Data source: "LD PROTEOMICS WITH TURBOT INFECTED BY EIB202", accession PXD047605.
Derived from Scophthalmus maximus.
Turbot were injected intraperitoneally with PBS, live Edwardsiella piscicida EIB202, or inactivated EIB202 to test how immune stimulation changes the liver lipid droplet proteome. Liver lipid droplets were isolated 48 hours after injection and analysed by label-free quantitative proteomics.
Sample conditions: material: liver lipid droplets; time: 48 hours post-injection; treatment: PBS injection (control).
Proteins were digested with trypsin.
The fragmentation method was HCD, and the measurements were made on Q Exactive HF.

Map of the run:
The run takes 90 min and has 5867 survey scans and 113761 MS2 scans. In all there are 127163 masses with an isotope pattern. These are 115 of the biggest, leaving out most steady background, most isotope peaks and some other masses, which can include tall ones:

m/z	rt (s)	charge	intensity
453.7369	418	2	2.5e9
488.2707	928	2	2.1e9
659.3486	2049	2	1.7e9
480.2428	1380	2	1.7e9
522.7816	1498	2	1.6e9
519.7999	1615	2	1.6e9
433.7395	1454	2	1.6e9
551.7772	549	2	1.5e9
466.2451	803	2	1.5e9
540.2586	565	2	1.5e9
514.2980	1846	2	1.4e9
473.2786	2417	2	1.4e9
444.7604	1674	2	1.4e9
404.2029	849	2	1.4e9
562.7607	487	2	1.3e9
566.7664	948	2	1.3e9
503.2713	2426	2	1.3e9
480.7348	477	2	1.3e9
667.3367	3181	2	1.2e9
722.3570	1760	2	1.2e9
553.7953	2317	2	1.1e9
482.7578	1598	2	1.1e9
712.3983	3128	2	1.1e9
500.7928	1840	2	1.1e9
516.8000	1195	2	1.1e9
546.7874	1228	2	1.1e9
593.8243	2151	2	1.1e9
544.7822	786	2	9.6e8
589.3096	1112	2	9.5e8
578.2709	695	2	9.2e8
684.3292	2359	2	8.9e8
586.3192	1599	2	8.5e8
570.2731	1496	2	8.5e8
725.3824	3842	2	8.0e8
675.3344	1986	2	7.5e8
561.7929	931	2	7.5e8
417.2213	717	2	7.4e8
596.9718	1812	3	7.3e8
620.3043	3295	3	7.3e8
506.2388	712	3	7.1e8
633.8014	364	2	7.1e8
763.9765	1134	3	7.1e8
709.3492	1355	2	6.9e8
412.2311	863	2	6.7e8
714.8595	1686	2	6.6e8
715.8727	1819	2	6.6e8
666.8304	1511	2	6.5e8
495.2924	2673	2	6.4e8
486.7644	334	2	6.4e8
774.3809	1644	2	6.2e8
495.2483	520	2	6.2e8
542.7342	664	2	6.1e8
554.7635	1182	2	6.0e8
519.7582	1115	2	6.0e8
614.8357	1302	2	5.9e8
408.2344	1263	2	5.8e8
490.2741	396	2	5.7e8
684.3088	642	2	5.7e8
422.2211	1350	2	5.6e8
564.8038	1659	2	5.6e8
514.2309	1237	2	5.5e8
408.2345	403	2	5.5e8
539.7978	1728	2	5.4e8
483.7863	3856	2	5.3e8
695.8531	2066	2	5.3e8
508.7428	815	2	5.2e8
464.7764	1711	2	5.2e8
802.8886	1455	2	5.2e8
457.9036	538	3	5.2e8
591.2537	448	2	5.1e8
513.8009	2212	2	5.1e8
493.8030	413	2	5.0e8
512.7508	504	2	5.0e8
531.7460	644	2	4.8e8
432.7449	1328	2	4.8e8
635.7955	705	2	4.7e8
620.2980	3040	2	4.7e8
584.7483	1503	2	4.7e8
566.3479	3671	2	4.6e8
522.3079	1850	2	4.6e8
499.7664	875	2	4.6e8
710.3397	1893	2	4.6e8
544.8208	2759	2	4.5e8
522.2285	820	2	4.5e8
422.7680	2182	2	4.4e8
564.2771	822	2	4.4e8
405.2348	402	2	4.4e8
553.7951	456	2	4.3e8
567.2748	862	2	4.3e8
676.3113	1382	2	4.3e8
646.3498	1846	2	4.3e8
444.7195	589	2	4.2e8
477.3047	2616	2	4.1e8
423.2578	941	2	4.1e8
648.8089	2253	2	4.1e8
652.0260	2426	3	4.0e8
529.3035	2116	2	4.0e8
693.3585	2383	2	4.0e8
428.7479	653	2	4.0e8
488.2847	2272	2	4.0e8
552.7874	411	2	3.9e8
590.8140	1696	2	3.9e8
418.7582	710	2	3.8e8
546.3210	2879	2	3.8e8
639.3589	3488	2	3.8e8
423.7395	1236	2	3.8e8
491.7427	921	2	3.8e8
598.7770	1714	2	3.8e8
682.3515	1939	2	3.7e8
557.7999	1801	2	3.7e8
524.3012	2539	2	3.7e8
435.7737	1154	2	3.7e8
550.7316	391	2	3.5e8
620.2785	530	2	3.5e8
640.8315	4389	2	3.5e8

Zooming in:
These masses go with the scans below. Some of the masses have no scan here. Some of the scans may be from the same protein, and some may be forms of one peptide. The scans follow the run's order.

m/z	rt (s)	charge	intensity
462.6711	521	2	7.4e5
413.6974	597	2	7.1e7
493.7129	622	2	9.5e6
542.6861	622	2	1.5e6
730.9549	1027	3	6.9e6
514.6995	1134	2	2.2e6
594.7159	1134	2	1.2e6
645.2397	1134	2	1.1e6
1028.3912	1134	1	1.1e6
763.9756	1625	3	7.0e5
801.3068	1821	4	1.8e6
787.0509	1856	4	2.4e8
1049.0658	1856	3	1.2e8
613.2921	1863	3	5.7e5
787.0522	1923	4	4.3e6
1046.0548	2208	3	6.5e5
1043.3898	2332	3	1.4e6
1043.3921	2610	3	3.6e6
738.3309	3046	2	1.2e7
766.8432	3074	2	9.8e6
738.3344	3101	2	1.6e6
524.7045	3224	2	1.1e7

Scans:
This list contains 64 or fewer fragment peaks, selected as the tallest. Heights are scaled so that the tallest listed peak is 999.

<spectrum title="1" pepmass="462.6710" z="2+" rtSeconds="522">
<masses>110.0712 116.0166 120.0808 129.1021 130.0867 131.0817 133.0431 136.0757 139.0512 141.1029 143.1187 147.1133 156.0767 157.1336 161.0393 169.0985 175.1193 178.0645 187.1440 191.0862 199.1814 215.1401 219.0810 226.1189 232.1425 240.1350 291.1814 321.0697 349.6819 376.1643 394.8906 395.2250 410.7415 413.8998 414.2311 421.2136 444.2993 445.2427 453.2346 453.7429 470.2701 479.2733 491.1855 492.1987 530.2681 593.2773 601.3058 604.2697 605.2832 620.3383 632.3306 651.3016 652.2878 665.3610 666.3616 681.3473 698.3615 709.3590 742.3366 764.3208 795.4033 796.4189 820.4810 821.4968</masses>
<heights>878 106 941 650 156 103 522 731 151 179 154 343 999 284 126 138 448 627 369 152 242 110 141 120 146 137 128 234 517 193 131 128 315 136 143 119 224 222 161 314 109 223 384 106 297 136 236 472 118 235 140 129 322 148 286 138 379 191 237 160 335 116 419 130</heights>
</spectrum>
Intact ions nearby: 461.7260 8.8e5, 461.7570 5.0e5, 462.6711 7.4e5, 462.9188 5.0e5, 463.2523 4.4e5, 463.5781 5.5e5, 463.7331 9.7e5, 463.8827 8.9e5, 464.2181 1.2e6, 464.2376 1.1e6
Call: C(cam)C(cam)LDGYH
Probability: 0.90
From: Granulins domain-containing protein (LOC118292178, A0A8D3APB7)
Identified fragments:
m/z 156.08: y1
m/z 376.16: y3
m/z 491.19: y4
m/z 604.27: y5
m/z 321.07: b2
m/z 133.04: a1
m/z 110.07: imm. H
m/z 136.08: imm. Y

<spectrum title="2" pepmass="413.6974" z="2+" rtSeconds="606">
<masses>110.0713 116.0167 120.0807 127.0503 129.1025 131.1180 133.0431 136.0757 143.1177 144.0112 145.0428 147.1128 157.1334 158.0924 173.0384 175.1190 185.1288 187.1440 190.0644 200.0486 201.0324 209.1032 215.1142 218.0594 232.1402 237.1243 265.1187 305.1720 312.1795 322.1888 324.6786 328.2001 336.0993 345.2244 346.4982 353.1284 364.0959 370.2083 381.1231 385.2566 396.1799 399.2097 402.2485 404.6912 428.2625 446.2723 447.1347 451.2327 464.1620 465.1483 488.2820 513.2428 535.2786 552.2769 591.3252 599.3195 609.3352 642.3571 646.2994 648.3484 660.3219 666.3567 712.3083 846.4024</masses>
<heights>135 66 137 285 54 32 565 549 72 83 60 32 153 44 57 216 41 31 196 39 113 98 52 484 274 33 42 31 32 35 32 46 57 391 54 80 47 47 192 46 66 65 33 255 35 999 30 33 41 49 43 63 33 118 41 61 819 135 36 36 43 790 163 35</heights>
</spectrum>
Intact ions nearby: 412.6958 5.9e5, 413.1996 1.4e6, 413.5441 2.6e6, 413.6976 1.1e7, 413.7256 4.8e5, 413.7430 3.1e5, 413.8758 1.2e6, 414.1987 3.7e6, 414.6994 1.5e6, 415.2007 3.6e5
Call: C(cam)GYTLGR
Probability: 0.99
From: Granulins domain-containing protein (LOC118292178, A0A8D3APB7)
Identified fragments:
m/z 175.12: y1
m/z 232.14: y2
m/z 345.22: y3
m/z 446.27: y4
m/z 609.34: y5
m/z 305.17: y5²⁺
m/z 666.36: y6
m/z 218.06: b2
m/z 381.12: b3
m/z 158.09: y1-NH3
m/z 215.11: y2-NH3
m/z 328.20: y3-NH3
m/z 428.26: y4-H2O
m/z 591.33: y5-H2O
m/z 648.35: y6-H2O
m/z 324.68: y6-H2O²⁺
m/z 200.05: b2-H2O
m/z 464.16: b4-H2O
m/z 133.04: a1
m/z 190.06: a2
m/z 353.13: a3
m/z 404.69: precursor-H2O²⁺
m/z 237.12: internal-YT-CO
m/z 265.12: internal-YT
m/z 136.08: imm. Y

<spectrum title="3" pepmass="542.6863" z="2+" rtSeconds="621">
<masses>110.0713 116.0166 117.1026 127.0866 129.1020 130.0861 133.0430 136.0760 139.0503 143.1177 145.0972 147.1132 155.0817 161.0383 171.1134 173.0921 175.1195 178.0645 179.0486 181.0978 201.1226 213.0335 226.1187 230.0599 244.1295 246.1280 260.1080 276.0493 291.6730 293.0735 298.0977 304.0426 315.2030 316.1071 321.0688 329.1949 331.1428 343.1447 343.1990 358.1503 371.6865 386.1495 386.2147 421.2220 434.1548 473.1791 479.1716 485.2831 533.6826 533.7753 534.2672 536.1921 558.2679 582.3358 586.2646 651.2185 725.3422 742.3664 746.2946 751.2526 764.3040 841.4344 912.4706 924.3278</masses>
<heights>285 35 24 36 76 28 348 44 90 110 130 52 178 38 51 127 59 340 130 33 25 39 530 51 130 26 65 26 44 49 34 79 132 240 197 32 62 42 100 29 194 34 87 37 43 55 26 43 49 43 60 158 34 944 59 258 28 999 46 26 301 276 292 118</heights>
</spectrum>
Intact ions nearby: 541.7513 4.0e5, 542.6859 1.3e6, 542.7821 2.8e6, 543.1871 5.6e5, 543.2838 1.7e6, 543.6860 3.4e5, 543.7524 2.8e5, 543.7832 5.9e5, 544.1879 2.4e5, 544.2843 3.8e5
Against scan 1, this peptide measures about 160.03 Da heavier. Recurring here: scan 1's b2. Shifted by that mass: scan 1's y1 to 316.11 (y2 here), y3 to 536.19 (y4 here), y4 to 651.22 (y5 here), y5 to 764.30 (y6 here).
Call: C(cam)C(cam)LDGYHC(cam)
Probability: 0.99
From: Granulins domain-containing protein (LOC118292178, A0A8D3APB7)
Identified fragments:
m/z 179.05: y1
m/z 316.11: y2
m/z 479.17: y3
m/z 536.19: y4
m/z 651.22: y5
m/z 764.30: y6
m/z 924.33: y7
m/z 321.07: b2
m/z 434.15: b3
m/z 161.04: y1-H2O
m/z 298.10: y2-H2O
m/z 746.29: y6-H2O
m/z 751.25: b6-H2O
m/z 133.04: a1
m/z 293.07: a2
m/z 533.68: precursor-H2O²⁺
m/z 358.15: internal-GYH
m/z 473.18: internal-DGYH
m/z 110.07: imm. H
m/z 136.08: imm. Y

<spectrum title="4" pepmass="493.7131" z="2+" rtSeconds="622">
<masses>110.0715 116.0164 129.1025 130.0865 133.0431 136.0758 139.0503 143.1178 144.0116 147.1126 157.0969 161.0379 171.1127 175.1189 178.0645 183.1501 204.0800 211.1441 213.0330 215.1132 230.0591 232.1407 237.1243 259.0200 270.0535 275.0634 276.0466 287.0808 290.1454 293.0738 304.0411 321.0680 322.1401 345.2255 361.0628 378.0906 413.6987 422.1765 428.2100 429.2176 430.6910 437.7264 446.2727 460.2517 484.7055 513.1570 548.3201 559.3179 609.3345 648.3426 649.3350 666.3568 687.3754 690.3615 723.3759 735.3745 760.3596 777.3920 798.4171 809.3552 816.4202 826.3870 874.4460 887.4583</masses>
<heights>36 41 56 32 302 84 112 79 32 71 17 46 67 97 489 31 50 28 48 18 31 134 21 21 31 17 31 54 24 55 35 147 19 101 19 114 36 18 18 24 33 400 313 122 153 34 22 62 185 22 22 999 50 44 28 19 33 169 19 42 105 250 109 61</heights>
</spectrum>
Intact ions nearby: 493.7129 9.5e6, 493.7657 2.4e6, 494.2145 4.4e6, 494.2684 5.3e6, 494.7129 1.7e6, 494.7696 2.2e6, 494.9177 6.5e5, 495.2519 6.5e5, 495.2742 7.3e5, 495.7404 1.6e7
Relative to scan 2, this peptide measures about 160.03 Da heavier. The peaks in common include that scan's y1, y2, y3, y4, y5 and y6. Moved by the same mass: that scan's b2 to 378.09 (b3 here).
Call: C(cam)C(cam)GYTLGR
Probability: 0.99
From: Granulins domain-containing protein (LOC118292178, A0A8D3APB7)
Identified fragments:
m/z 175.12: y1
m/z 232.14: y2
m/z 345.23: y3
m/z 446.27: y4
m/z 609.33: y5
m/z 666.36: y6
m/z 826.39: y7
m/z 413.70: y7²⁺
m/z 321.07: b2
m/z 378.09: b3
m/z 215.11: y2-NH3
m/z 648.34: y6-H2O
m/z 649.34: y6-NH3
m/z 809.36: y7-NH3
m/z 133.04: a1
m/z 293.07: a2
m/z 484.71: precursor-H2O²⁺
m/z 143.12: internal-LG-CO
m/z 171.11: internal-LG
m/z 322.14: internal-GYT
m/z 136.08: imm. Y

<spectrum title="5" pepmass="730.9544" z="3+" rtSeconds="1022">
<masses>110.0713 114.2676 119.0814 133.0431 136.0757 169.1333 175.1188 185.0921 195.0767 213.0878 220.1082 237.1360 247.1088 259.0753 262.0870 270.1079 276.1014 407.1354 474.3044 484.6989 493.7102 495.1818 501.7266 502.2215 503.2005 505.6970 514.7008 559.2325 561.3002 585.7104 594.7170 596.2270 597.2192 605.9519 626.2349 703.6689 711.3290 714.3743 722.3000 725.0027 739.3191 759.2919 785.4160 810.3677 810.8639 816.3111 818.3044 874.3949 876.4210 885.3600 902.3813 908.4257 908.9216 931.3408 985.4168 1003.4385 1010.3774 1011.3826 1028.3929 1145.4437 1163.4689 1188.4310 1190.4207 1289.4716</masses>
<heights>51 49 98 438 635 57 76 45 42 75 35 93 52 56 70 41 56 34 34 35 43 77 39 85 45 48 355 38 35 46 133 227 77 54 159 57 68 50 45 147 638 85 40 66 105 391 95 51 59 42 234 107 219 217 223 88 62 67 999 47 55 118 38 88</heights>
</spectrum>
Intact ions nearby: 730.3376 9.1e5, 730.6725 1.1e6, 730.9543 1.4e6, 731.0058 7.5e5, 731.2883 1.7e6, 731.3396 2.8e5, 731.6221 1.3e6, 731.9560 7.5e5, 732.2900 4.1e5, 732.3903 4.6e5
Call: VHC(cam)DNLYTC(cam)PDGYTC(cam)C(cam)R
Probability: 0.99
From: Granulins domain-containing protein (LOC118292178, A0A8D3APB7)
Identified fragments:
m/z 175.12: y1
m/z 495.18: y3
m/z 596.23: y4
m/z 759.29: y5
m/z 816.31: y6
m/z 931.34: y7
m/z 1028.39: y8
m/z 514.70: y8²⁺
m/z 1188.43: y9
m/z 594.72: y9²⁺
m/z 1289.47: y10
m/z 237.14: b2
m/z 626.23: b5
m/z 739.32: b6
m/z 902.38: b7
m/z 1003.44: b8
m/z 502.22: b8²⁺
m/z 1163.47: b9
m/z 1010.38: y8-H2O
m/z 505.70: y8-H2O²⁺
m/z 585.71: y9-H2O²⁺
m/z 722.30: b6-NH3
m/z 885.36: b7-NH3
m/z 985.42: b8-H2O
m/z 493.71: b8-NH3²⁺
m/z 1145.44: b9-H2O
m/z 711.33: a6
m/z 185.09: internal-PD-CO
m/z 213.09: internal-PD
m/z 262.09: internal-TC(cam)
m/z 270.11: internal-PDG
m/z 110.07: imm. H
m/z 133.04: imm. C(cam)
m/z 136.08: imm. Y
m/z 1011.38: y8-H2O iso1

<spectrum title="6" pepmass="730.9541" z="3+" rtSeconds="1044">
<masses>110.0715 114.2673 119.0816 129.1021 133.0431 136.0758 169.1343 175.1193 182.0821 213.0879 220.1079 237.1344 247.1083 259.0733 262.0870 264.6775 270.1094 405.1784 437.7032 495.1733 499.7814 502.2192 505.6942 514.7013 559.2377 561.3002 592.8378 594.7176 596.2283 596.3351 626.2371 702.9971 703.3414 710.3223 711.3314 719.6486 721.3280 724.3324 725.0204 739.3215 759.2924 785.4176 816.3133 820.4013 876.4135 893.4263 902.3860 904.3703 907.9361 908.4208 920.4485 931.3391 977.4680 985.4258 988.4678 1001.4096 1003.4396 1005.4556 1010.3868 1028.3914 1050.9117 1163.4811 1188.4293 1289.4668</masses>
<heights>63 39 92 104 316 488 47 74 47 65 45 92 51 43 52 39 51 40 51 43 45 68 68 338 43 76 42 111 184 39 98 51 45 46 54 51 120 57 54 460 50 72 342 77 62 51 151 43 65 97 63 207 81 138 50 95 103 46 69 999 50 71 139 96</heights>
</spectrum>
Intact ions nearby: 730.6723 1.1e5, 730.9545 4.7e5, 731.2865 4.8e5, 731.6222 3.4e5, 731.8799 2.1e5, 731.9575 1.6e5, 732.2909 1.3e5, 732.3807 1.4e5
The same precursor as scan 5 and at about the same time. The peaks in common include that scan's y5, y6, y7, y8, y8²⁺, y9, y9²⁺ and y10.
Call: VHC(cam)DNLYTC(cam)PDGYTC(cam)C(cam)R
Probability: 0.99
From: Granulins domain-containing protein (LOC118292178, A0A8D3APB7)
Identified fragments:
m/z 175.12: y1
m/z 495.17: y3
m/z 596.23: y4
m/z 759.29: y5
m/z 816.31: y6
m/z 931.34: y7
m/z 1028.39: y8
m/z 514.70: y8²⁺
m/z 1188.43: y9
m/z 594.72: y9²⁺
m/z 1289.47: y10
m/z 237.13: b2
m/z 626.24: b5
m/z 739.32: b6
m/z 902.39: b7
m/z 1003.44: b8
m/z 502.22: b8²⁺
m/z 1010.39: y8-H2O
m/z 505.69: y8-H2O²⁺
m/z 985.43: b8-H2O
m/z 213.09: internal-PD
m/z 262.09: internal-TC(cam)
m/z 270.11: internal-PDG
m/z 110.07: imm. H
m/z 133.04: imm. C(cam)
m/z 136.08: imm. Y

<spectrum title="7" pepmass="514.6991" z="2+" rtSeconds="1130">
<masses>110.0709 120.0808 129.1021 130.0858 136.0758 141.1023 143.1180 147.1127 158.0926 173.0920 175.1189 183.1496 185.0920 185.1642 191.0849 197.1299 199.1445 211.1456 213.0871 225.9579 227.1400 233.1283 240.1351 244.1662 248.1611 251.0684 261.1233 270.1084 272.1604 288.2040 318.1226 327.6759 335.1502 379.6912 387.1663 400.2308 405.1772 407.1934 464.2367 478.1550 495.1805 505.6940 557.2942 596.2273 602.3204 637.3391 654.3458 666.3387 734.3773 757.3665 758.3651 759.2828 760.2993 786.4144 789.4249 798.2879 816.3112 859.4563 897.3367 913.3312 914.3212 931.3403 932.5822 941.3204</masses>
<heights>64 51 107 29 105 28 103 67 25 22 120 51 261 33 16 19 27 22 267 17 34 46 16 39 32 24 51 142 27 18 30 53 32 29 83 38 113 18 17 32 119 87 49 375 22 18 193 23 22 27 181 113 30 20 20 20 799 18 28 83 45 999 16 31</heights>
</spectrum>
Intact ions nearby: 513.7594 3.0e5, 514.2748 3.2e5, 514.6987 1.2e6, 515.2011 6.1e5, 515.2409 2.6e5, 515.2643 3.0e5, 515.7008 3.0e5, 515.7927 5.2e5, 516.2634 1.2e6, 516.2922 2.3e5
Relative to scan 6, the neutral mass is about 1162.46 Da lighter. Shared peaks include scan 6's y1, y3, y4, y6 and y7.
Call: PDGYTC(cam)C(cam)R
Probability: 0.99
From: Granulins domain-containing protein (LOC118292178, A0A8D3APB7)
Identified fragments:
m/z 175.12: y1
m/z 335.15: y2
m/z 495.18: y3
m/z 596.23: y4
m/z 816.31: y6
m/z 931.34: y7
m/z 213.09: b2
m/z 270.11: b3
m/z 158.09: y1-NH3
m/z 318.12: y2-NH3
m/z 478.16: y3-NH3
m/z 913.33: y7-H2O
m/z 914.32: y7-NH3
m/z 185.09: a2
m/z 505.69: precursor-H2O²⁺
m/z 136.08: imm. Y

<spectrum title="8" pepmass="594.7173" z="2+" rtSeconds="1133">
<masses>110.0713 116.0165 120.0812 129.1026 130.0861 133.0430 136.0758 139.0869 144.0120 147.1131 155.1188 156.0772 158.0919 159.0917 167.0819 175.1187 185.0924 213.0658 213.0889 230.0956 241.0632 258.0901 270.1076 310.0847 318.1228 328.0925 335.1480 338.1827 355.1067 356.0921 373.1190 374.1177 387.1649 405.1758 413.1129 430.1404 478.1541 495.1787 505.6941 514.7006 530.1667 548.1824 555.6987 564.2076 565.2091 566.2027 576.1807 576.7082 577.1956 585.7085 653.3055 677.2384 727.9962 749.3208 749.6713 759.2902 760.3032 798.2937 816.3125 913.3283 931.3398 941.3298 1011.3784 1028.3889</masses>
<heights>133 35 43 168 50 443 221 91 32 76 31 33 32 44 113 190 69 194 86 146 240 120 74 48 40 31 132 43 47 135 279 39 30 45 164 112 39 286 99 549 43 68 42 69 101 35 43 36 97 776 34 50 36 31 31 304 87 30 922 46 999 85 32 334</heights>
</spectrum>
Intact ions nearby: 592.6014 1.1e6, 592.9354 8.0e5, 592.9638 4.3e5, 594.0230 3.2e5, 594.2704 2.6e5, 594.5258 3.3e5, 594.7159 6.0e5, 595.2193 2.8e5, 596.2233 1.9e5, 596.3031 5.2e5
Against scan 7, this peptide measures about 160.04 Da heavier. The two peak together, so the shorter may have broken off the longer in the ion source. Recurring here: that scan's y1, y2, y3, y6 and y7. Shifted by that mass: that scan's b2 to 373.12 (b3 here), b3 to 430.14 (b4 here).
Call: C(cam)PDGYTC(cam)C(cam)R
Probability: 0.99
From: Granulins domain-containing protein (LOC118292178, A0A8D3APB7)
Identified fragments:
m/z 175.12: y1
m/z 335.15: y2
m/z 495.18: y3
m/z 759.29: y5
m/z 816.31: y6
m/z 931.34: y7
m/z 1028.39: y8
m/z 514.70: y8²⁺
m/z 258.09: b2
m/z 373.12: b3
m/z 430.14: b4
m/z 158.09: y1-NH3
m/z 318.12: y2-NH3
m/z 478.15: y3-NH3
m/z 798.29: y6-H2O
m/z 913.33: y7-H2O
m/z 505.69: y8-H2O²⁺
m/z 355.11: b3-H2O
m/z 133.04: a1
m/z 230.10: a2
m/z 585.71: precursor-H2O²⁺
m/z 185.09: internal-PD-CO
m/z 213.09: internal-PD
m/z 270.11: internal-PDG
m/z 136.08: imm. Y

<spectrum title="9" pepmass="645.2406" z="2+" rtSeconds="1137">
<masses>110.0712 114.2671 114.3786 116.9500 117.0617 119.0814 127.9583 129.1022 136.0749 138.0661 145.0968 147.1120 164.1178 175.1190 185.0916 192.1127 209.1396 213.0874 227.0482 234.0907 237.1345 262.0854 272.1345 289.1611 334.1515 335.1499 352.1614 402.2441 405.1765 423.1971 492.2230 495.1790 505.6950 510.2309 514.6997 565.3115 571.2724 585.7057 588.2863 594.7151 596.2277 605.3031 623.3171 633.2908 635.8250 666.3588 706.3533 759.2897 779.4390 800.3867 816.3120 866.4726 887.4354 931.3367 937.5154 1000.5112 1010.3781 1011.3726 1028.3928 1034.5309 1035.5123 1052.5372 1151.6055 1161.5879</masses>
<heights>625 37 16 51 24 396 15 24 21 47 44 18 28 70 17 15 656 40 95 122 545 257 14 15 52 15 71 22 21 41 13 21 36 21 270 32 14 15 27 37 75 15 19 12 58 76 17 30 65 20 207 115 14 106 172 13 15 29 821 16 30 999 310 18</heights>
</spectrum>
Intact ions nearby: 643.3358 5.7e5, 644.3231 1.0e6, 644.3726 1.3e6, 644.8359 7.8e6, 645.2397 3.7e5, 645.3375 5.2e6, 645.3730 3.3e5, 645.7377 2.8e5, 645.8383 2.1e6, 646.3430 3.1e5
Against scan 8, the neutral mass is about 101.05 Da heavier. The two peak together, so the shorter may have broken off the longer in the ion source. Recurring here: scan 8's y1, y2, y3, y5, y6, y7, y8 and y8²⁺.
Call: TC(cam)PDGYTC(cam)C(cam)R
Probability: 0.99
From: Granulins domain-containing protein (LOC118292178, A0A8D3APB7)
Identified fragments:
m/z 175.12: y1
m/z 335.15: y2
m/z 495.18: y3
m/z 596.23: y4
m/z 759.29: y5
m/z 816.31: y6
m/z 931.34: y7
m/z 1028.39: y8
m/z 514.70: y8²⁺
m/z 594.72: y9²⁺
m/z 262.09: b2
m/z 1010.38: y8-H2O
m/z 1011.37: y8-NH3
m/z 505.70: y8-H2O²⁺
m/z 585.71: y9-H2O²⁺
m/z 234.09: a2
m/z 136.07: imm. Y

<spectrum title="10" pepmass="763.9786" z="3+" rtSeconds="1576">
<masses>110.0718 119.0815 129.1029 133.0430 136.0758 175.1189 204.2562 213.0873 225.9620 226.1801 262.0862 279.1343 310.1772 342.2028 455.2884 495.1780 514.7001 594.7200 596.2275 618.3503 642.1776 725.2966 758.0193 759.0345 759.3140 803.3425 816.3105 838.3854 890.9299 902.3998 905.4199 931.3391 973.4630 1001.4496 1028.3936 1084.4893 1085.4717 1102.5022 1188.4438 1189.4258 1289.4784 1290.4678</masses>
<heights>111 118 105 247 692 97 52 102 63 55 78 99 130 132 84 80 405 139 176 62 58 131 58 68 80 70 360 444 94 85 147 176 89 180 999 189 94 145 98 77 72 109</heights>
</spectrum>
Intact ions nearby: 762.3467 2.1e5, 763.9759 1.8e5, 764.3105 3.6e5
Against scan 5, this peptide measures about 99.07 Da heavier. The peaks in common include scan 5's y3, y4, y6, y7, y8, y8²⁺, y9²⁺ and y10. Shifted by that mass: that scan's b5 to 725.30 (b6 here), b6 to 838.39 (b7 here), b7 to 1001.45 (b8 here), b8 to 1102.50 (b9 here).
Call: VVHC(cam)DNLYTC(cam)PDGYTC(cam)C(cam)R
Probability: 0.99
From: Granulins domain-containing protein (LOC118292178, A0A8D3APB7)
Identified fragments:
m/z 175.12: y1
m/z 495.18: y3
m/z 596.23: y4
m/z 816.31: y6
m/z 931.34: y7
m/z 1028.39: y8
m/z 514.70: y8²⁺
m/z 594.72: y9²⁺
m/z 1289.48: y10
m/z 725.30: b6
m/z 838.39: b7
m/z 1001.45: b8
m/z 1102.50: b9
m/z 1084.49: b9-H2O
m/z 1085.47: b9-NH3
m/z 213.09: internal-PD
m/z 262.09: internal-TC(cam)
m/z 110.07: imm. H
m/z 133.04: imm. C(cam)
m/z 136.08: imm. Y

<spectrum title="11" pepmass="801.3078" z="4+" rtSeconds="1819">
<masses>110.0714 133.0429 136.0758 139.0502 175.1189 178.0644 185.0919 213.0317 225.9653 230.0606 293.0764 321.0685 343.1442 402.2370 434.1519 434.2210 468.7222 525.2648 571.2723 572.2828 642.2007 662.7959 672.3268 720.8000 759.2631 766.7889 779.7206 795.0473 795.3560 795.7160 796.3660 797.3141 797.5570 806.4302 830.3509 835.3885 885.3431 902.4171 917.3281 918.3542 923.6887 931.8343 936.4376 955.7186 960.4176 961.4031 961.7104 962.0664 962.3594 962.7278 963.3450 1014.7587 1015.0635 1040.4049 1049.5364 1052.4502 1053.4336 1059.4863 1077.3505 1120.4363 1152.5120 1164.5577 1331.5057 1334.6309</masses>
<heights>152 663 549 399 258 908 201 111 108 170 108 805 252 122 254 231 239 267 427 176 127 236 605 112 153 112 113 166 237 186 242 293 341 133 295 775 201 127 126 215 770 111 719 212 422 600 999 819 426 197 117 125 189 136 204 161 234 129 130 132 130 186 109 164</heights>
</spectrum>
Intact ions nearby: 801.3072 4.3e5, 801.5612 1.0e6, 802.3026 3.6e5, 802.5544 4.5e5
Call: C(cam)C(cam)LDGYH(cam)C(cam)C(cam)PYGYDC(cam)DLTYTHC(cam)VR
Probability: 0.65
Could also be: C(cam)C(cam)LD(cam)GYHC(cam)C(cam)PYGYDC(cam)DLTYTHC(cam)VR (confidence 0.10)
Too few site-determining ions to place the modification firmly.
From: Granulins domain-containing protein (LOC118292178, A0A8D3APB7), if the peptide is right
Identified fragments, assuming the first:
m/z 175.12: y1
m/z 434.22: y3
m/z 571.27: y4
m/z 672.33: y5
m/z 835.39: y6
m/z 936.44: y7
m/z 468.72: y7²⁺
m/z 1049.54: y8
m/z 525.26: y8²⁺
m/z 1164.56: y9
m/z 662.80: y10²⁺
m/z 830.35: y13²⁺
m/z 960.42: y15²⁺
m/z 1040.40: y16²⁺
m/z 1120.44: y17²⁺
m/z 885.34: y20³⁺
m/z 923.69: y21³⁺
m/z 961.40: y22³⁺
m/z 321.07: b2
m/z 434.15: b3
m/z 963.35: b7
m/z 642.20: b9²⁺
m/z 1077.35: b16²⁺
m/z 133.04: a1
m/z 293.08: a2
m/z 110.07: imm. H
m/z 136.08: imm. Y

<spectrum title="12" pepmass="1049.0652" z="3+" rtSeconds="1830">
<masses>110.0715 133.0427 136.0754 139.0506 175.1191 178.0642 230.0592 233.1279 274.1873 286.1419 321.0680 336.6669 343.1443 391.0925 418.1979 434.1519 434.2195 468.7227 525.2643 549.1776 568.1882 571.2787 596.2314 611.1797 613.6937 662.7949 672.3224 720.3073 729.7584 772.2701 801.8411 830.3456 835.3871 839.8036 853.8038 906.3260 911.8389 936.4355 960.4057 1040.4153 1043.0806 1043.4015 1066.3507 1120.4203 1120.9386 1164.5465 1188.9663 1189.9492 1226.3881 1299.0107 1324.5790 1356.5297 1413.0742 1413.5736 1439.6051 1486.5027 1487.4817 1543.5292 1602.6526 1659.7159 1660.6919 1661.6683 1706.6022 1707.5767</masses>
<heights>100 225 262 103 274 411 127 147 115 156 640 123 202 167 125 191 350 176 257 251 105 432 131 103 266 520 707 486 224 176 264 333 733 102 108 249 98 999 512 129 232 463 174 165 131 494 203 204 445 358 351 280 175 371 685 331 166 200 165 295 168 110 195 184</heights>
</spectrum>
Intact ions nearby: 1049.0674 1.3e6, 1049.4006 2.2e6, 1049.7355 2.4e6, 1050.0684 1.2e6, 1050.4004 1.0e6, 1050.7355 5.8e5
Call: C(cam)C(cam)LDGYHC(cam)C(cam)PYGYDC(cam)DLTYTHC(cam)VR
Probability: 0.99
From: Granulins domain-containing protein (LOC118292178, A0A8D3APB7)
Identified fragments:
m/z 175.12: y1
m/z 274.19: y2
m/z 434.22: y3
m/z 571.28: y4
m/z 286.14: y4²⁺
m/z 672.32: y5
m/z 336.67: y5²⁺
m/z 835.39: y6
m/z 418.20: y6²⁺
m/z 936.44: y7
m/z 468.72: y7²⁺
m/z 525.26: y8²⁺
m/z 1164.55: y9
m/z 1324.58: y10
m/z 662.79: y10²⁺
m/z 1439.61: y11
m/z 720.31: y11²⁺
m/z 1602.65: y12
m/z 801.84: y12²⁺
m/z 830.35: y13²⁺
m/z 960.41: y15²⁺
m/z 1040.42: y16²⁺
m/z 1188.97: y18²⁺
m/z 1299.01: y20²⁺
m/z 1356.53: y21²⁺
m/z 1413.07: y22²⁺
m/z 321.07: b2
m/z 434.15: b3
m/z 549.18: b4
m/z 906.33: b7
m/z 1066.35: b8
m/z 1226.39: b9
m/z 613.69: b9²⁺
m/z 1486.50: b11
m/z 1543.53: b12
m/z 772.27: b12²⁺
m/z 1706.60: b13
m/z 853.80: b13²⁺
m/z 133.04: a1
m/z 1043.40: precursor-NH3³⁺
m/z 391.09: internal-DC(cam)D
m/z 596.23: internal-PYGYD
m/z 110.07: imm. H
m/z 136.08: imm. Y
m/z 1413.57: y22²⁺ iso1

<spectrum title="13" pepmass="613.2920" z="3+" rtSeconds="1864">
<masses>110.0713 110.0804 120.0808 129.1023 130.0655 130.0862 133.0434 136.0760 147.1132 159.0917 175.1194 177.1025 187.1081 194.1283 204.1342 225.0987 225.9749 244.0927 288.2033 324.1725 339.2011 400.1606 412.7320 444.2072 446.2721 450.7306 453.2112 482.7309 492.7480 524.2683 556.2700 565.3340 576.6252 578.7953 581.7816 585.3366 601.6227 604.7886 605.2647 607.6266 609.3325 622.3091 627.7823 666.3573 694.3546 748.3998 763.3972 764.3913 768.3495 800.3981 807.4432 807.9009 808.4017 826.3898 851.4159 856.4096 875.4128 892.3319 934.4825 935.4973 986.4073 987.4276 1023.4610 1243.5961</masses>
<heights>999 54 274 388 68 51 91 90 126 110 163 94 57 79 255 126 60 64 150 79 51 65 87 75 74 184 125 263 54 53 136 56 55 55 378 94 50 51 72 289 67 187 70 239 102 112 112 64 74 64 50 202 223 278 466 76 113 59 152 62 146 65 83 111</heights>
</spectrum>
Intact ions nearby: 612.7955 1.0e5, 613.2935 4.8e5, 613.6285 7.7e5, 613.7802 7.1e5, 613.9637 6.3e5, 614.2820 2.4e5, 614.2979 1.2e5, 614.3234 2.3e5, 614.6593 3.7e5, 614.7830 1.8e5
Against scan 4, this peptide measures about 851.44 Da heavier. Recurring here: scan 4's y1, y4, y5, y6 and y7.
Call: HPKGVWFC(cam)C(cam)GYTLGR
Probability: 0.90
From: Granulins domain-containing protein (LOC118292178, A0A8D3APB7)
Identified fragments:
m/z 175.12: y1
m/z 446.27: y4
m/z 609.33: y5
m/z 666.36: y6
m/z 826.39: y7
m/z 986.41: y8
m/z 607.63: precursor-NH3³⁺
m/z 110.07: imm. H
m/z 120.08: imm. F
m/z 133.04: imm. C(cam)
m/z 136.08: imm. Y
m/z 159.09: imm. W

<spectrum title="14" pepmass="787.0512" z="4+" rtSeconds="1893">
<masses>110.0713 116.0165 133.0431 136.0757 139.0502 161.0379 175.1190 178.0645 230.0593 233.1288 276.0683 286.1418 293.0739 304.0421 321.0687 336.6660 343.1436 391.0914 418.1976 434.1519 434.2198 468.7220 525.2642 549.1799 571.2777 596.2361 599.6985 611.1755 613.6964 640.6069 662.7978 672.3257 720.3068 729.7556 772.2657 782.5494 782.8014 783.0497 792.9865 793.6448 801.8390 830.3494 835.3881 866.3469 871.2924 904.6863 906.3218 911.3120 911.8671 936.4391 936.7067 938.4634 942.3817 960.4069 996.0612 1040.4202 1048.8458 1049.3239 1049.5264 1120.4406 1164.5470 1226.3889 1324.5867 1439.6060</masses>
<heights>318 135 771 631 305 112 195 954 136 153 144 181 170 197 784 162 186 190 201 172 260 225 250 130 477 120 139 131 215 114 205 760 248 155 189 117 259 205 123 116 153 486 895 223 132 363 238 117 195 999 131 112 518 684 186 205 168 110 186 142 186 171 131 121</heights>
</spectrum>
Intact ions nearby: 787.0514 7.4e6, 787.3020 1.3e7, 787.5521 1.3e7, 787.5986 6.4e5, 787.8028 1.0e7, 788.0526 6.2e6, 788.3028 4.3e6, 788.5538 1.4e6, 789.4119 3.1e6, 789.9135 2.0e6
The same neutral mass as scan 12, at another charge. Shared peaks include scan 12's y10, y10²⁺, y11, y11²⁺, y12²⁺, y13²⁺, y15²⁺ and y16²⁺.
Call: C(cam)C(cam)LDGYHC(cam)C(cam)PYGYDC(cam)DLTYTHC(cam)VR
Probability: 0.99
From: Granulins domain-containing protein (LOC118292178, A0A8D3APB7)
Identified fragments:
m/z 175.12: y1
m/z 434.22: y3
m/z 571.28: y4
m/z 286.14: y4²⁺
m/z 672.33: y5
m/z 336.67: y5²⁺
m/z 835.39: y6
m/z 418.20: y6²⁺
m/z 936.44: y7
m/z 468.72: y7²⁺
m/z 1049.53: y8
m/z 525.26: y8²⁺
m/z 1164.55: y9
m/z 1324.59: y10
m/z 662.80: y10²⁺
m/z 1439.61: y11
m/z 720.31: y11²⁺
m/z 801.84: y12²⁺
m/z 830.35: y13²⁺
m/z 960.41: y15²⁺
m/z 640.61: y15³⁺
m/z 1040.42: y16²⁺
m/z 1120.44: y17²⁺
m/z 792.99: y18³⁺
m/z 866.35: y20³⁺
m/z 904.69: y21³⁺
m/z 942.38: y22³⁺
m/z 321.07: b2
m/z 434.15: b3
m/z 549.18: b4
m/z 906.32: b7
m/z 1226.39: b9
m/z 613.70: b9²⁺
m/z 772.27: b12²⁺
m/z 911.31: b14²⁺
m/z 1048.85: b16²⁺
m/z 133.04: a1
m/z 293.07: a2
m/z 782.55: precursor-H2O⁴⁺
m/z 782.80: precursor-NH3⁴⁺
m/z 391.09: internal-DC(cam)D
m/z 596.24: internal-PYGYD
m/z 110.07: imm. H
m/z 136.08: imm. Y
m/z 783.05: precursor-NH3⁴⁺ iso1

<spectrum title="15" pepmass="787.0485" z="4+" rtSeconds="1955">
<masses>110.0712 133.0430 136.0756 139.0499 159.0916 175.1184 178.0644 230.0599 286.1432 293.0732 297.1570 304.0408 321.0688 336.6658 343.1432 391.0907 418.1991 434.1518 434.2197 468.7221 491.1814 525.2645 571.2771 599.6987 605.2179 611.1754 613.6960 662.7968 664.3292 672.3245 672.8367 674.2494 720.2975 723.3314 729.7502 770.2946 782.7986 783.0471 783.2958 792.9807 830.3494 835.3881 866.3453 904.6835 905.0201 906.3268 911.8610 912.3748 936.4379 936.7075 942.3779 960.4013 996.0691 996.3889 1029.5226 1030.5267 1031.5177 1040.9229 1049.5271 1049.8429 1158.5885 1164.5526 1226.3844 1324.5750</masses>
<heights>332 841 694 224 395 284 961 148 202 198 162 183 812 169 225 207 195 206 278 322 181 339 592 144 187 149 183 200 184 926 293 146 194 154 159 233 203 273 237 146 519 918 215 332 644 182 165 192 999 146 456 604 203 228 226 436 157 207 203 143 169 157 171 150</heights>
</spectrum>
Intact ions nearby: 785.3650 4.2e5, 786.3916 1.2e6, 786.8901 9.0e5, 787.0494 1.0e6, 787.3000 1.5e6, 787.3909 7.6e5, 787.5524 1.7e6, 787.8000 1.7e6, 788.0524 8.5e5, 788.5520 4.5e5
Same neutral mass as scan 12, at another charge, but 2 min later. The peaks in common include scan 12's y7²⁺, y8²⁺, y9, y10, y10²⁺, y11²⁺, y13²⁺ and y15²⁺.
Call: C(cam)C(cam)LDGYHC(cam)C(cam)PYGYDC(cam)DLTYTHC(cam)VR
Probability: 0.99
From: Granulins domain-containing protein (LOC118292178, A0A8D3APB7)
Identified fragments:
m/z 175.12: y1
m/z 434.22: y3
m/z 571.28: y4
m/z 286.14: y4²⁺
m/z 672.32: y5
m/z 336.67: y5²⁺
m/z 835.39: y6
m/z 418.20: y6²⁺
m/z 936.44: y7
m/z 468.72: y7²⁺
m/z 1049.53: y8
m/z 525.26: y8²⁺
m/z 1164.55: y9
m/z 1324.58: y10
m/z 662.80: y10²⁺
m/z 720.30: y11²⁺
m/z 830.35: y13²⁺
m/z 960.40: y15²⁺
m/z 792.98: y18³⁺
m/z 866.35: y20³⁺
m/z 904.68: y21³⁺
m/z 942.38: y22³⁺
m/z 321.07: b2
m/z 434.15: b3
m/z 906.33: b7
m/z 1226.38: b9
m/z 613.70: b9²⁺
m/z 1031.52: y8-H2O
m/z 133.04: a1
m/z 293.07: a2
m/z 782.80: precursor-NH3⁴⁺
m/z 391.09: internal-DC(cam)D
m/z 110.07: imm. H
m/z 136.08: imm. Y
m/z 783.05: precursor-NH3⁴⁺ iso1
m/z 783.30: precursor-NH3⁴⁺ iso2
m/z 905.02: y21³⁺ iso1

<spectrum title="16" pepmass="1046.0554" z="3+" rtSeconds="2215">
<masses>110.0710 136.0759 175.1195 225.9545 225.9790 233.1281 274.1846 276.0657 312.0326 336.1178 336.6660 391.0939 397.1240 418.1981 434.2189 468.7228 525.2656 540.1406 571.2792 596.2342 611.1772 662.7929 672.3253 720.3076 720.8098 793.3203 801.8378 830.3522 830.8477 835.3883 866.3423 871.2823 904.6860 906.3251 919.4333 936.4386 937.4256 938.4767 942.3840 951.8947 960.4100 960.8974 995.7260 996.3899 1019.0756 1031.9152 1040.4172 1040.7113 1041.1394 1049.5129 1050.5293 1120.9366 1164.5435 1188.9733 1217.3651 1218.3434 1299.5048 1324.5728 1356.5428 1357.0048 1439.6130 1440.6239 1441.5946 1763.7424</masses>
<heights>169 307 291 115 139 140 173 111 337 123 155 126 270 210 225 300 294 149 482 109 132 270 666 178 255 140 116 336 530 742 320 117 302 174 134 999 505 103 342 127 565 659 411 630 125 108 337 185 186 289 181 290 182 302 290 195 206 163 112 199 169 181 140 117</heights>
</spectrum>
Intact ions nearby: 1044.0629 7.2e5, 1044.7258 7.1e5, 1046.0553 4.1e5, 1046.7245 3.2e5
Compared with scan 15, the neutral mass is about 9.02 Da lighter. Shared peaks include scan 15's y9, y10, y10²⁺, y11²⁺, y13²⁺, y15²⁺, y21³⁺ and y22³⁺. Shifted by that mass: that scan's b9 to 1217.37.
Call: C(triox)C(cam)LDGYHC(cam)C(cam)PYGYDC(cam)DLTYTHC(cam)VR
Probability: 0.90
From: Granulins domain-containing protein (LOC118292178, A0A8D3APB7)
Identified fragments:
m/z 175.12: y1
m/z 274.18: y2
m/z 434.22: y3
m/z 571.28: y4
m/z 672.33: y5
m/z 336.67: y5²⁺
m/z 835.39: y6
m/z 418.20: y6²⁺
m/z 936.44: y7
m/z 468.72: y7²⁺
m/z 1049.51: y8
m/z 525.27: y8²⁺
m/z 1164.54: y9
m/z 1324.57: y10
m/z 662.79: y10²⁺
m/z 1439.61: y11
m/z 720.31: y11²⁺
m/z 801.84: y12²⁺
m/z 830.35: y13²⁺
m/z 960.41: y15²⁺
m/z 1040.42: y16²⁺
m/z 1188.97: y18²⁺
m/z 904.69: y21³⁺
m/z 942.38: y22³⁺
m/z 995.73: y23³⁺
m/z 312.03: b2
m/z 540.14: b4
m/z 1217.37: b9
m/z 793.32: y12-NH3²⁺
m/z 951.89: y15-NH3²⁺
m/z 1031.92: y16-NH3²⁺
m/z 397.12: a3
m/z 276.07: internal-DC(cam)
m/z 336.12: internal-DGY
m/z 391.09: internal-DC(cam)D
m/z 596.23: internal-PYGYD
m/z 110.07: imm. H
m/z 136.08: imm. Y
m/z 720.81: y11²⁺ iso1
m/z 830.85: y13²⁺ iso1
m/z 1440.62: y11 iso1

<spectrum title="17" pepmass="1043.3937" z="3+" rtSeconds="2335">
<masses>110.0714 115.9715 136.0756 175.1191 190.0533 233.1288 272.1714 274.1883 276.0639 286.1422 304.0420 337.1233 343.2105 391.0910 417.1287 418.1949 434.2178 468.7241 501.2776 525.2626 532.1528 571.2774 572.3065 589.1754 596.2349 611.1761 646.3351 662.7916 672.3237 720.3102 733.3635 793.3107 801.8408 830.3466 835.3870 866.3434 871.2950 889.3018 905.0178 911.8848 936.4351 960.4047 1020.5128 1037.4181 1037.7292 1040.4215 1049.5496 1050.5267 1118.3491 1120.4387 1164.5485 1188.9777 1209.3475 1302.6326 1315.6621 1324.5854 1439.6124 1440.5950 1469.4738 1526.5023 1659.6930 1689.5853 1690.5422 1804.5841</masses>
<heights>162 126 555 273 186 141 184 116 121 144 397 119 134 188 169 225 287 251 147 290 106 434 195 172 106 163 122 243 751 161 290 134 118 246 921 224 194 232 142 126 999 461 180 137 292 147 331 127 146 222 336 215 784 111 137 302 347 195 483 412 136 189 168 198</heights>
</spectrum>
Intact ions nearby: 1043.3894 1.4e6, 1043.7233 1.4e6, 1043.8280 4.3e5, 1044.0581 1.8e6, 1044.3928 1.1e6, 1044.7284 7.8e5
Against scan 15, this peptide measures about 17.01 Da lighter. Recurring here: scan 15's y7²⁺, y8²⁺, y9, y10, y10²⁺, y11²⁺, y13²⁺ and y15²⁺. Moved by the same mass: scan 15's b7 to 889.30.
Call: C(pyrocam)C(cam)LDGYHC(cam)C(cam)PYGYDC(cam)DLTYTHC(cam)VR
Probability: 0.90
From: Granulins domain-containing protein (LOC118292178, A0A8D3APB7)
Identified fragments:
m/z 175.12: y1
m/z 274.19: y2
m/z 434.22: y3
m/z 571.28: y4
m/z 286.14: y4²⁺
m/z 672.32: y5
m/z 835.39: y6
m/z 418.19: y6²⁺
m/z 936.44: y7
m/z 468.72: y7²⁺
m/z 525.26: y8²⁺
m/z 1164.55: y9
m/z 1324.59: y10
m/z 662.79: y10²⁺
m/z 1439.61: y11
m/z 720.31: y11²⁺
m/z 801.84: y12²⁺
m/z 1659.69: y13
m/z 830.35: y13²⁺
m/z 911.88: y14²⁺
m/z 960.40: y15²⁺
m/z 1040.42: y16²⁺
m/z 1120.44: y17²⁺
m/z 1188.98: y18²⁺
m/z 304.04: b2
m/z 417.13: b3
m/z 532.15: b4
m/z 589.18: b5
m/z 889.30: b7
m/z 1209.35: b9
m/z 1469.47: b11
m/z 1526.50: b12
m/z 1689.59: b13
m/z 1804.58: b14
m/z 871.30: b7-H2O
m/z 1037.73: precursor-NH3³⁺
m/z 276.06: internal-DC(cam)
m/z 391.09: internal-DC(cam)D
m/z 596.23: internal-PYGYD
m/z 110.07: imm. H
m/z 136.08: imm. Y

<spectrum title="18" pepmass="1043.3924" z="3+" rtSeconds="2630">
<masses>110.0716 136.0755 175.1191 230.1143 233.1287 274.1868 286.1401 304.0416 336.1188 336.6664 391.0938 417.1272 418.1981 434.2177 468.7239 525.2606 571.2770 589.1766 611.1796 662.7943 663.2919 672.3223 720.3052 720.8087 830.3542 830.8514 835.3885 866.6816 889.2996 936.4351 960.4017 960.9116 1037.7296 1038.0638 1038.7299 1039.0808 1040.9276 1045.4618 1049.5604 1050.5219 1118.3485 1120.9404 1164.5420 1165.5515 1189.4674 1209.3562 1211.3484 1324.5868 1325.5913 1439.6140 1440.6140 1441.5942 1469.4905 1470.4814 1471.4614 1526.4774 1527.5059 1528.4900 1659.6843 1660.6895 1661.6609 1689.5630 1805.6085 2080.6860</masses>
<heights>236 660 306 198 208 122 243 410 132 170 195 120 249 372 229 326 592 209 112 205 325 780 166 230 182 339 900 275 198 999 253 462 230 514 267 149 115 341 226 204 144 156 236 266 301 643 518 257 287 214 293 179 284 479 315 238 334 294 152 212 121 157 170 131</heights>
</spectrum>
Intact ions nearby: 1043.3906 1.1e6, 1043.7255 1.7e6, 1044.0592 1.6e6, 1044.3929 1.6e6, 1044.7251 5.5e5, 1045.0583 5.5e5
Same precursor as scan 17, but 5 min later. Shared peaks include scan 17's y9, y10, y10²⁺, y11, y11²⁺, y13, y13²⁺ and y15²⁺.
Call: C(pyrocam)C(cam)LDGYHC(cam)C(cam)PYGYDC(cam)DLTYTHC(cam)VR
Probability: 0.90
From: Granulins domain-containing protein (LOC118292178, A0A8D3APB7)
Identified fragments:
m/z 175.12: y1
m/z 274.19: y2
m/z 434.22: y3
m/z 571.28: y4
m/z 286.14: y4²⁺
m/z 672.32: y5
m/z 336.67: y5²⁺
m/z 835.39: y6
m/z 418.20: y6²⁺
m/z 936.44: y7
m/z 468.72: y7²⁺
m/z 525.26: y8²⁺
m/z 1164.54: y9
m/z 1324.59: y10
m/z 662.79: y10²⁺
m/z 1439.61: y11
m/z 720.31: y11²⁺
m/z 1659.68: y13
m/z 830.35: y13²⁺
m/z 960.40: y15²⁺
m/z 304.04: b2
m/z 417.13: b3
m/z 589.18: b5
m/z 889.30: b7
m/z 1209.36: b9
m/z 1469.49: b11
m/z 1526.48: b12
m/z 1689.56: b13
m/z 1037.73: precursor-NH3³⁺
m/z 336.12: internal-DGY
m/z 391.09: internal-DC(cam)D
m/z 110.07: imm. H
m/z 136.08: imm. Y
m/z 663.29: y10²⁺ iso1
m/z 720.81: y11²⁺ iso1
m/z 830.85: y13²⁺ iso1
m/z 960.91: y15²⁺ iso1
m/z 1038.06: precursor-NH3³⁺ iso1
m/z 1165.55: y9 iso1
m/z 1325.59: y10 iso1
m/z 1440.61: y11 iso1
m/z 1470.48: b11 iso1
m/z 1660.69: y13 iso1

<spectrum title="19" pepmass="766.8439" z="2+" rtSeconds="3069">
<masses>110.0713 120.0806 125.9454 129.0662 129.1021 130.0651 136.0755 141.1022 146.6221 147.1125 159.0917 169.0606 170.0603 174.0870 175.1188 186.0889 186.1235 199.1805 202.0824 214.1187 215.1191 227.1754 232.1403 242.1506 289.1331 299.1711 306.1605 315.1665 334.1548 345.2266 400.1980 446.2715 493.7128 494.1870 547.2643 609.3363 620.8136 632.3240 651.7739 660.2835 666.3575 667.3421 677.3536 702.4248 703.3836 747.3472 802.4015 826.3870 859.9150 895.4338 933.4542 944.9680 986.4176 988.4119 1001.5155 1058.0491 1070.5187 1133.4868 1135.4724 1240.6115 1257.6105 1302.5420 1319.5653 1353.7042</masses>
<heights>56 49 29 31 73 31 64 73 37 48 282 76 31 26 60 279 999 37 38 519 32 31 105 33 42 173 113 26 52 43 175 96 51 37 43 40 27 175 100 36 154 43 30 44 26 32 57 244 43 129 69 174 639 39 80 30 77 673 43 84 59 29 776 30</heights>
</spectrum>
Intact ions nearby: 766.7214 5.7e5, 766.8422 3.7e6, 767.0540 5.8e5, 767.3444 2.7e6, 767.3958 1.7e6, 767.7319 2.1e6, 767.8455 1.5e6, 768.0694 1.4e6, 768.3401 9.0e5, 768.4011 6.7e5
Compared with scan 13, the neutral mass is about 305.18 Da lighter. Shared peaks include scan 13's y1, y4, y5, y6, y7 and y8.
Call: (cam)-GVWFC(cam)C(cam)GYTLGR
Probability: 0.65
From: Granulins domain-containing protein (LOC118292178, A0A8D3APB7), if the peptide is right
Identified fragments:
m/z 175.12: y1
m/z 232.14: y2
m/z 345.23: y3
m/z 446.27: y4
m/z 609.34: y5
m/z 666.36: y6
m/z 826.39: y7
m/z 986.42: y8
m/z 493.71: y8²⁺
m/z 1133.49: y9
m/z 1319.57: y10
m/z 660.28: y10²⁺
m/z 214.12: b2
m/z 400.20: b3
m/z 547.26: b4
m/z 1302.54: y10-NH3
m/z 651.77: y10-NH3²⁺
m/z 186.12: a2
m/z 306.16: internal-WF-CO
m/z 334.15: internal-WF
m/z 494.19: internal-WFC(cam)
m/z 120.08: imm. F
m/z 136.08: imm. Y
m/z 159.09: imm. W

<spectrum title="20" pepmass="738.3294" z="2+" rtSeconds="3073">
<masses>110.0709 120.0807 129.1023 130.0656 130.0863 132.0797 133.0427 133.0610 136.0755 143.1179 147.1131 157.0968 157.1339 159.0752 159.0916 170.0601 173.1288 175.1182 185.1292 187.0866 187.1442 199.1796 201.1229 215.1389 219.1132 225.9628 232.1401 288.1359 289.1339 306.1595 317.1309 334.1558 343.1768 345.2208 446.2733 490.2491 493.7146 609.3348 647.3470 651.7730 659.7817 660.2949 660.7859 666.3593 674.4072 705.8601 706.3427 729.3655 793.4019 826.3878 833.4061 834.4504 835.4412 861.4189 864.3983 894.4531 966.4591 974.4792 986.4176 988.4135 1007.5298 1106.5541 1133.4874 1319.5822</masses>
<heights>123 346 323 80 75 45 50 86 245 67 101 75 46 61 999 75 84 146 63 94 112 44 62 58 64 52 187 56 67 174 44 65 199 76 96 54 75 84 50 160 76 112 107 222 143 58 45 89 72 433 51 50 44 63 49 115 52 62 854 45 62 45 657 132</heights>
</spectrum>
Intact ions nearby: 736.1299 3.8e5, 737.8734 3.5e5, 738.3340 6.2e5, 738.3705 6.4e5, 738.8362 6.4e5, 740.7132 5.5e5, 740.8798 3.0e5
Against scan 13, this peptide measures about 362.21 Da lighter. Shared peaks include scan 13's y1, y4, y5, y6, y7 and y8.
Call: GVWFC(cam)C(cam)GYTLGR
Probability: 0.99
From: Granulins domain-containing protein (LOC118292178, A0A8D3APB7)
Identified fragments:
m/z 175.12: y1
m/z 232.14: y2
m/z 345.22: y3
m/z 446.27: y4
m/z 609.33: y5
m/z 666.36: y6
m/z 826.39: y7
m/z 986.42: y8
m/z 493.71: y8²⁺
m/z 1133.49: y9
m/z 1319.58: y10
m/z 660.29: y10²⁺
m/z 157.10: b2
m/z 343.18: b3
m/z 490.25: b4
m/z 651.77: y10-NH3²⁺
m/z 129.10: a2
m/z 187.14: internal-TL-CO
m/z 215.14: internal-TL
m/z 306.16: internal-WF-CO
m/z 334.16: internal-WF
m/z 120.08: imm. F
m/z 133.04: imm. C(cam)
m/z 136.08: imm. Y
m/z 159.09: imm. W

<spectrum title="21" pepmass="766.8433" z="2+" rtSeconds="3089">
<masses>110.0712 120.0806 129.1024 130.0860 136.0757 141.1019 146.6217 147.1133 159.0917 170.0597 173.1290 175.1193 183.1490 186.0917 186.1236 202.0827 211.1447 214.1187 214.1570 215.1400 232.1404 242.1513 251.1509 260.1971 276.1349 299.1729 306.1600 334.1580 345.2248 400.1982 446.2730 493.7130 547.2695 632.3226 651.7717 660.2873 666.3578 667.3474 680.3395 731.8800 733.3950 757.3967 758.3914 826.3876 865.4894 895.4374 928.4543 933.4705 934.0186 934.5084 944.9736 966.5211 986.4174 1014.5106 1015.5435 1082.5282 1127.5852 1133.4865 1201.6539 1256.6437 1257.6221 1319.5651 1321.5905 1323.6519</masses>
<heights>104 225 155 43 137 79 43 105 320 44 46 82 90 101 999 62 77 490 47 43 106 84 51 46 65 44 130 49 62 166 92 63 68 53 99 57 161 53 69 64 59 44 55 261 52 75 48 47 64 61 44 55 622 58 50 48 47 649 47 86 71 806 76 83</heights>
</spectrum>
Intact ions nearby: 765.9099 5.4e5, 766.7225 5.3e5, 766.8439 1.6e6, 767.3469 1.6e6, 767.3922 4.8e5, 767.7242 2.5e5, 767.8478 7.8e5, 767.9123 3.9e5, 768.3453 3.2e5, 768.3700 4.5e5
Against scan 20, the neutral mass is about 57.03 Da heavier. Shared peaks include that scan's y4, y6, y7, y8, y8²⁺, y9, y10 and y10²⁺. Moved by the same mass: scan 20's b2 to 214.12, b3 to 400.20, b4 to 547.27.
Call: (cam)-GVWFC(cam)C(cam)GYTLGR
Probability: 0.70
From: Granulins domain-containing protein (LOC118292178, A0A8D3APB7), if the peptide is right
Identified fragments:
m/z 175.12: y1
m/z 232.14: y2
m/z 345.22: y3
m/z 446.27: y4
m/z 666.36: y6
m/z 826.39: y7
m/z 986.42: y8
m/z 493.71: y8²⁺
m/z 1133.49: y9
m/z 1319.57: y10
m/z 660.29: y10²⁺
m/z 214.12: b2
m/z 400.20: b3
m/z 547.27: b4
m/z 651.77: y10-NH3²⁺
m/z 186.12: a2
m/z 215.14: internal-TL
m/z 306.16: internal-WF-CO
m/z 334.16: internal-WF
m/z 120.08: imm. F
m/z 136.08: imm. Y
m/z 159.09: imm. W

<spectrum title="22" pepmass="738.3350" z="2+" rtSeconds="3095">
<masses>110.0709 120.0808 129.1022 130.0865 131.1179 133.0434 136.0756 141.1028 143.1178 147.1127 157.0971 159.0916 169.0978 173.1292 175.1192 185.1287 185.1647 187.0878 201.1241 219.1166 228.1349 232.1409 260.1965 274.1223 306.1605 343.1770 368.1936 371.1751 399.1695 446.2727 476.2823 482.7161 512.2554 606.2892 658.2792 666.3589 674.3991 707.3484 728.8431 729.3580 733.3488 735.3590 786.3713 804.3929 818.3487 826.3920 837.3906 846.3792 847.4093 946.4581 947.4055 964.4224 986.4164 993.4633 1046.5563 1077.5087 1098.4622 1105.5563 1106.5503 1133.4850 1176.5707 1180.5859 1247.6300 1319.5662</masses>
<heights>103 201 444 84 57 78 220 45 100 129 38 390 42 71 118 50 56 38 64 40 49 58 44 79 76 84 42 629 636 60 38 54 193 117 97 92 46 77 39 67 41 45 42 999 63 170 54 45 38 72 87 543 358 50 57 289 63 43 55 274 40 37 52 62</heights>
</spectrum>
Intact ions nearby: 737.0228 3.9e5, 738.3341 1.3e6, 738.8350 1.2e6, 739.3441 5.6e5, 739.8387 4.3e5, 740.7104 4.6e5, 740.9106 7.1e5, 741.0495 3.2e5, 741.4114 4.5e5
Same precursor as scan 20 and at about the same time. The peaks in common include scan 20's y1, y2, y4, y6, y7, y8, y9 and y10.
Call: GVWFC(cam)C(cam)GYTLGR
Probability: 0.99
From: Granulins domain-containing protein (LOC118292178, A0A8D3APB7)
Identified fragments:
m/z 175.12: y1
m/z 232.14: y2
m/z 446.27: y4
m/z 666.36: y6
m/z 826.39: y7
m/z 986.42: y8
m/z 1133.49: y9
m/z 1319.57: y10
m/z 157.10: b2
m/z 343.18: b3
m/z 129.10: a2
m/z 120.08: imm. F
m/z 133.04: imm. C(cam)
m/z 136.08: imm. Y
m/z 159.09: imm. W

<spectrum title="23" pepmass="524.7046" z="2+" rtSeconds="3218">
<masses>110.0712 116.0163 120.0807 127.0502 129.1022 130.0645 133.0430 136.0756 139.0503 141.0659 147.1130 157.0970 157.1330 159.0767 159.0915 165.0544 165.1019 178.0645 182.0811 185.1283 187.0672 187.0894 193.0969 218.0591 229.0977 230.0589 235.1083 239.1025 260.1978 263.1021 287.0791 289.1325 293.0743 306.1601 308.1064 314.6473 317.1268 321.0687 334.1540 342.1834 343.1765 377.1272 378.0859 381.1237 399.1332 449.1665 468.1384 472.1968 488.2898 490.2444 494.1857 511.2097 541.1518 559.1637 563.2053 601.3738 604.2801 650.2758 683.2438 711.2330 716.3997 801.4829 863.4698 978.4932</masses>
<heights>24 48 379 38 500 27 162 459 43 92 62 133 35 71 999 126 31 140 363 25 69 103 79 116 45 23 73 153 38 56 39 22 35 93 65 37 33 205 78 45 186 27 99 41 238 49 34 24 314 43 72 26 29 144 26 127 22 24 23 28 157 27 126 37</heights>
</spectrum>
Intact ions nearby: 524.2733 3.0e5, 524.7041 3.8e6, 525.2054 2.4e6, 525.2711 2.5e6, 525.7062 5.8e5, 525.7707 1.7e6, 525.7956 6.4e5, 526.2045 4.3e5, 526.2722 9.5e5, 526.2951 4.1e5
Against scan 20, the neutral mass is about 427.25 Da lighter. The peaks in common include scan 20's b2, b3 and b4. Moved by the same mass: scan 20's y5 to 182.08 (y1 here), y6 to 239.10 (y2 here), y7 to 399.13 (y3 here), y8 to 559.16 (y4 here).
Call: GVWFC(cam)C(cam)GY
Probability: 0.99
From: Granulins domain-containing protein (LOC118292178, A0A8D3APB7)
Identified fragments:
m/z 182.08: y1
m/z 239.10: y2
m/z 399.13: y3
m/z 559.16: y4
m/z 157.10: b2
m/z 343.18: b3
m/z 490.24: b4
m/z 650.28: b5
m/z 381.12: y3-H2O
m/z 541.15: y4-H2O
m/z 129.10: a2
m/z 218.06: internal-C(cam)G
m/z 293.07: internal-C(cam)C(cam)-CO
m/z 306.16: internal-WF-CO
m/z 308.11: internal-FC(cam)
m/z 321.07: internal-C(cam)C(cam)
m/z 334.15: internal-WF
m/z 468.14: internal-FC(cam)C(cam)
m/z 494.19: internal-WFC(cam)
m/z 120.08: imm. F
m/z 133.04: imm. C(cam)
m/z 136.08: imm. Y
m/z 159.09: imm. W

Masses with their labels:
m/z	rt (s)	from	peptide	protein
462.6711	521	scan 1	C(cam)C(cam)LDGYH	Granulins domain-containing protein (A0A8D3APB7)
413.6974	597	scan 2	C(cam)GYTLGR	Granulins domain-containing protein (A0A8D3APB7)
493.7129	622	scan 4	C(cam)C(cam)GYTLGR	Granulins domain-containing protein (A0A8D3APB7)
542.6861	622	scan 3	C(cam)C(cam)LDGYHC(cam)	Granulins domain-containing protein (A0A8D3APB7)
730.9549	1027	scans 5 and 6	VHC(cam)DNLYTC(cam)PDGYTC(cam)C(cam)R	Granulins domain-containing protein (A0A8D3APB7)
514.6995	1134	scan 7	PDGYTC(cam)C(cam)R	Granulins domain-containing protein (A0A8D3APB7)
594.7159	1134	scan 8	C(cam)PDGYTC(cam)C(cam)R	Granulins domain-containing protein (A0A8D3APB7)
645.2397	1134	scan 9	TC(cam)PDGYTC(cam)C(cam)R	Granulins domain-containing protein (A0A8D3APB7)
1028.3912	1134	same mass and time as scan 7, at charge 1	PDGYTC(cam)C(cam)R	Granulins domain-containing protein (A0A8D3APB7)
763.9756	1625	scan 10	VVHC(cam)DNLYTC(cam)PDGYTC(cam)C(cam)R	Granulins domain-containing protein (A0A8D3APB7)
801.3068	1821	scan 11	C(cam)C(cam)LDGYH(cam)C(cam)C(cam)PYGYDC(cam)DLTYTHC(cam)VR (uncertain)	Granulins domain-containing protein (A0A8D3APB7), if the peptide is right
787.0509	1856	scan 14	C(cam)C(cam)LDGYHC(cam)C(cam)PYGYDC(cam)DLTYTHC(cam)VR	Granulins domain-containing protein (A0A8D3APB7)
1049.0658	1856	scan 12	C(cam)C(cam)LDGYHC(cam)C(cam)PYGYDC(cam)DLTYTHC(cam)VR	Granulins domain-containing protein (A0A8D3APB7)
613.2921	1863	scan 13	HPKGVWFC(cam)C(cam)GYTLGR	Granulins domain-containing protein (A0A8D3APB7)
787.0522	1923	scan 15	C(cam)C(cam)LDGYHC(cam)C(cam)PYGYDC(cam)DLTYTHC(cam)VR	Granulins domain-containing protein (A0A8D3APB7)
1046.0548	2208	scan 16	C(triox)C(cam)LDGYHC(cam)C(cam)PYGYDC(cam)DLTYTHC(cam)VR	Granulins domain-containing protein (A0A8D3APB7)
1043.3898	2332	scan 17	C(pyrocam)C(cam)LDGYHC(cam)C(cam)PYGYDC(cam)DLTYTHC(cam)VR	Granulins domain-containing protein (A0A8D3APB7)
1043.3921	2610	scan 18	C(pyrocam)C(cam)LDGYHC(cam)C(cam)PYGYDC(cam)DLTYTHC(cam)VR	Granulins domain-containing protein (A0A8D3APB7)
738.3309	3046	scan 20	GVWFC(cam)C(cam)GYTLGR	Granulins domain-containing protein (A0A8D3APB7)
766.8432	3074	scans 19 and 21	(cam)-GVWFC(cam)C(cam)GYTLGR (uncertain)	Granulins domain-containing protein (A0A8D3APB7), if the peptide is right
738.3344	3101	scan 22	GVWFC(cam)C(cam)GYTLGR	Granulins domain-containing protein (A0A8D3APB7)
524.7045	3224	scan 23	GVWFC(cam)C(cam)GY	Granulins domain-containing protein (A0A8D3APB7)

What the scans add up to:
- Scans 1, 2, 3, 4, 5, 6, 7, 8, 9, 10, 12, 13, 14, 15, 16, 17, 18, 20, 22 and 23: 13 peptides of Granulins domain-containing protein (LOC118292178, A0A8D3APB7). These scans cover residues 118-174 of its 296 residues. Scans 11, 19 and 21 may belong here too.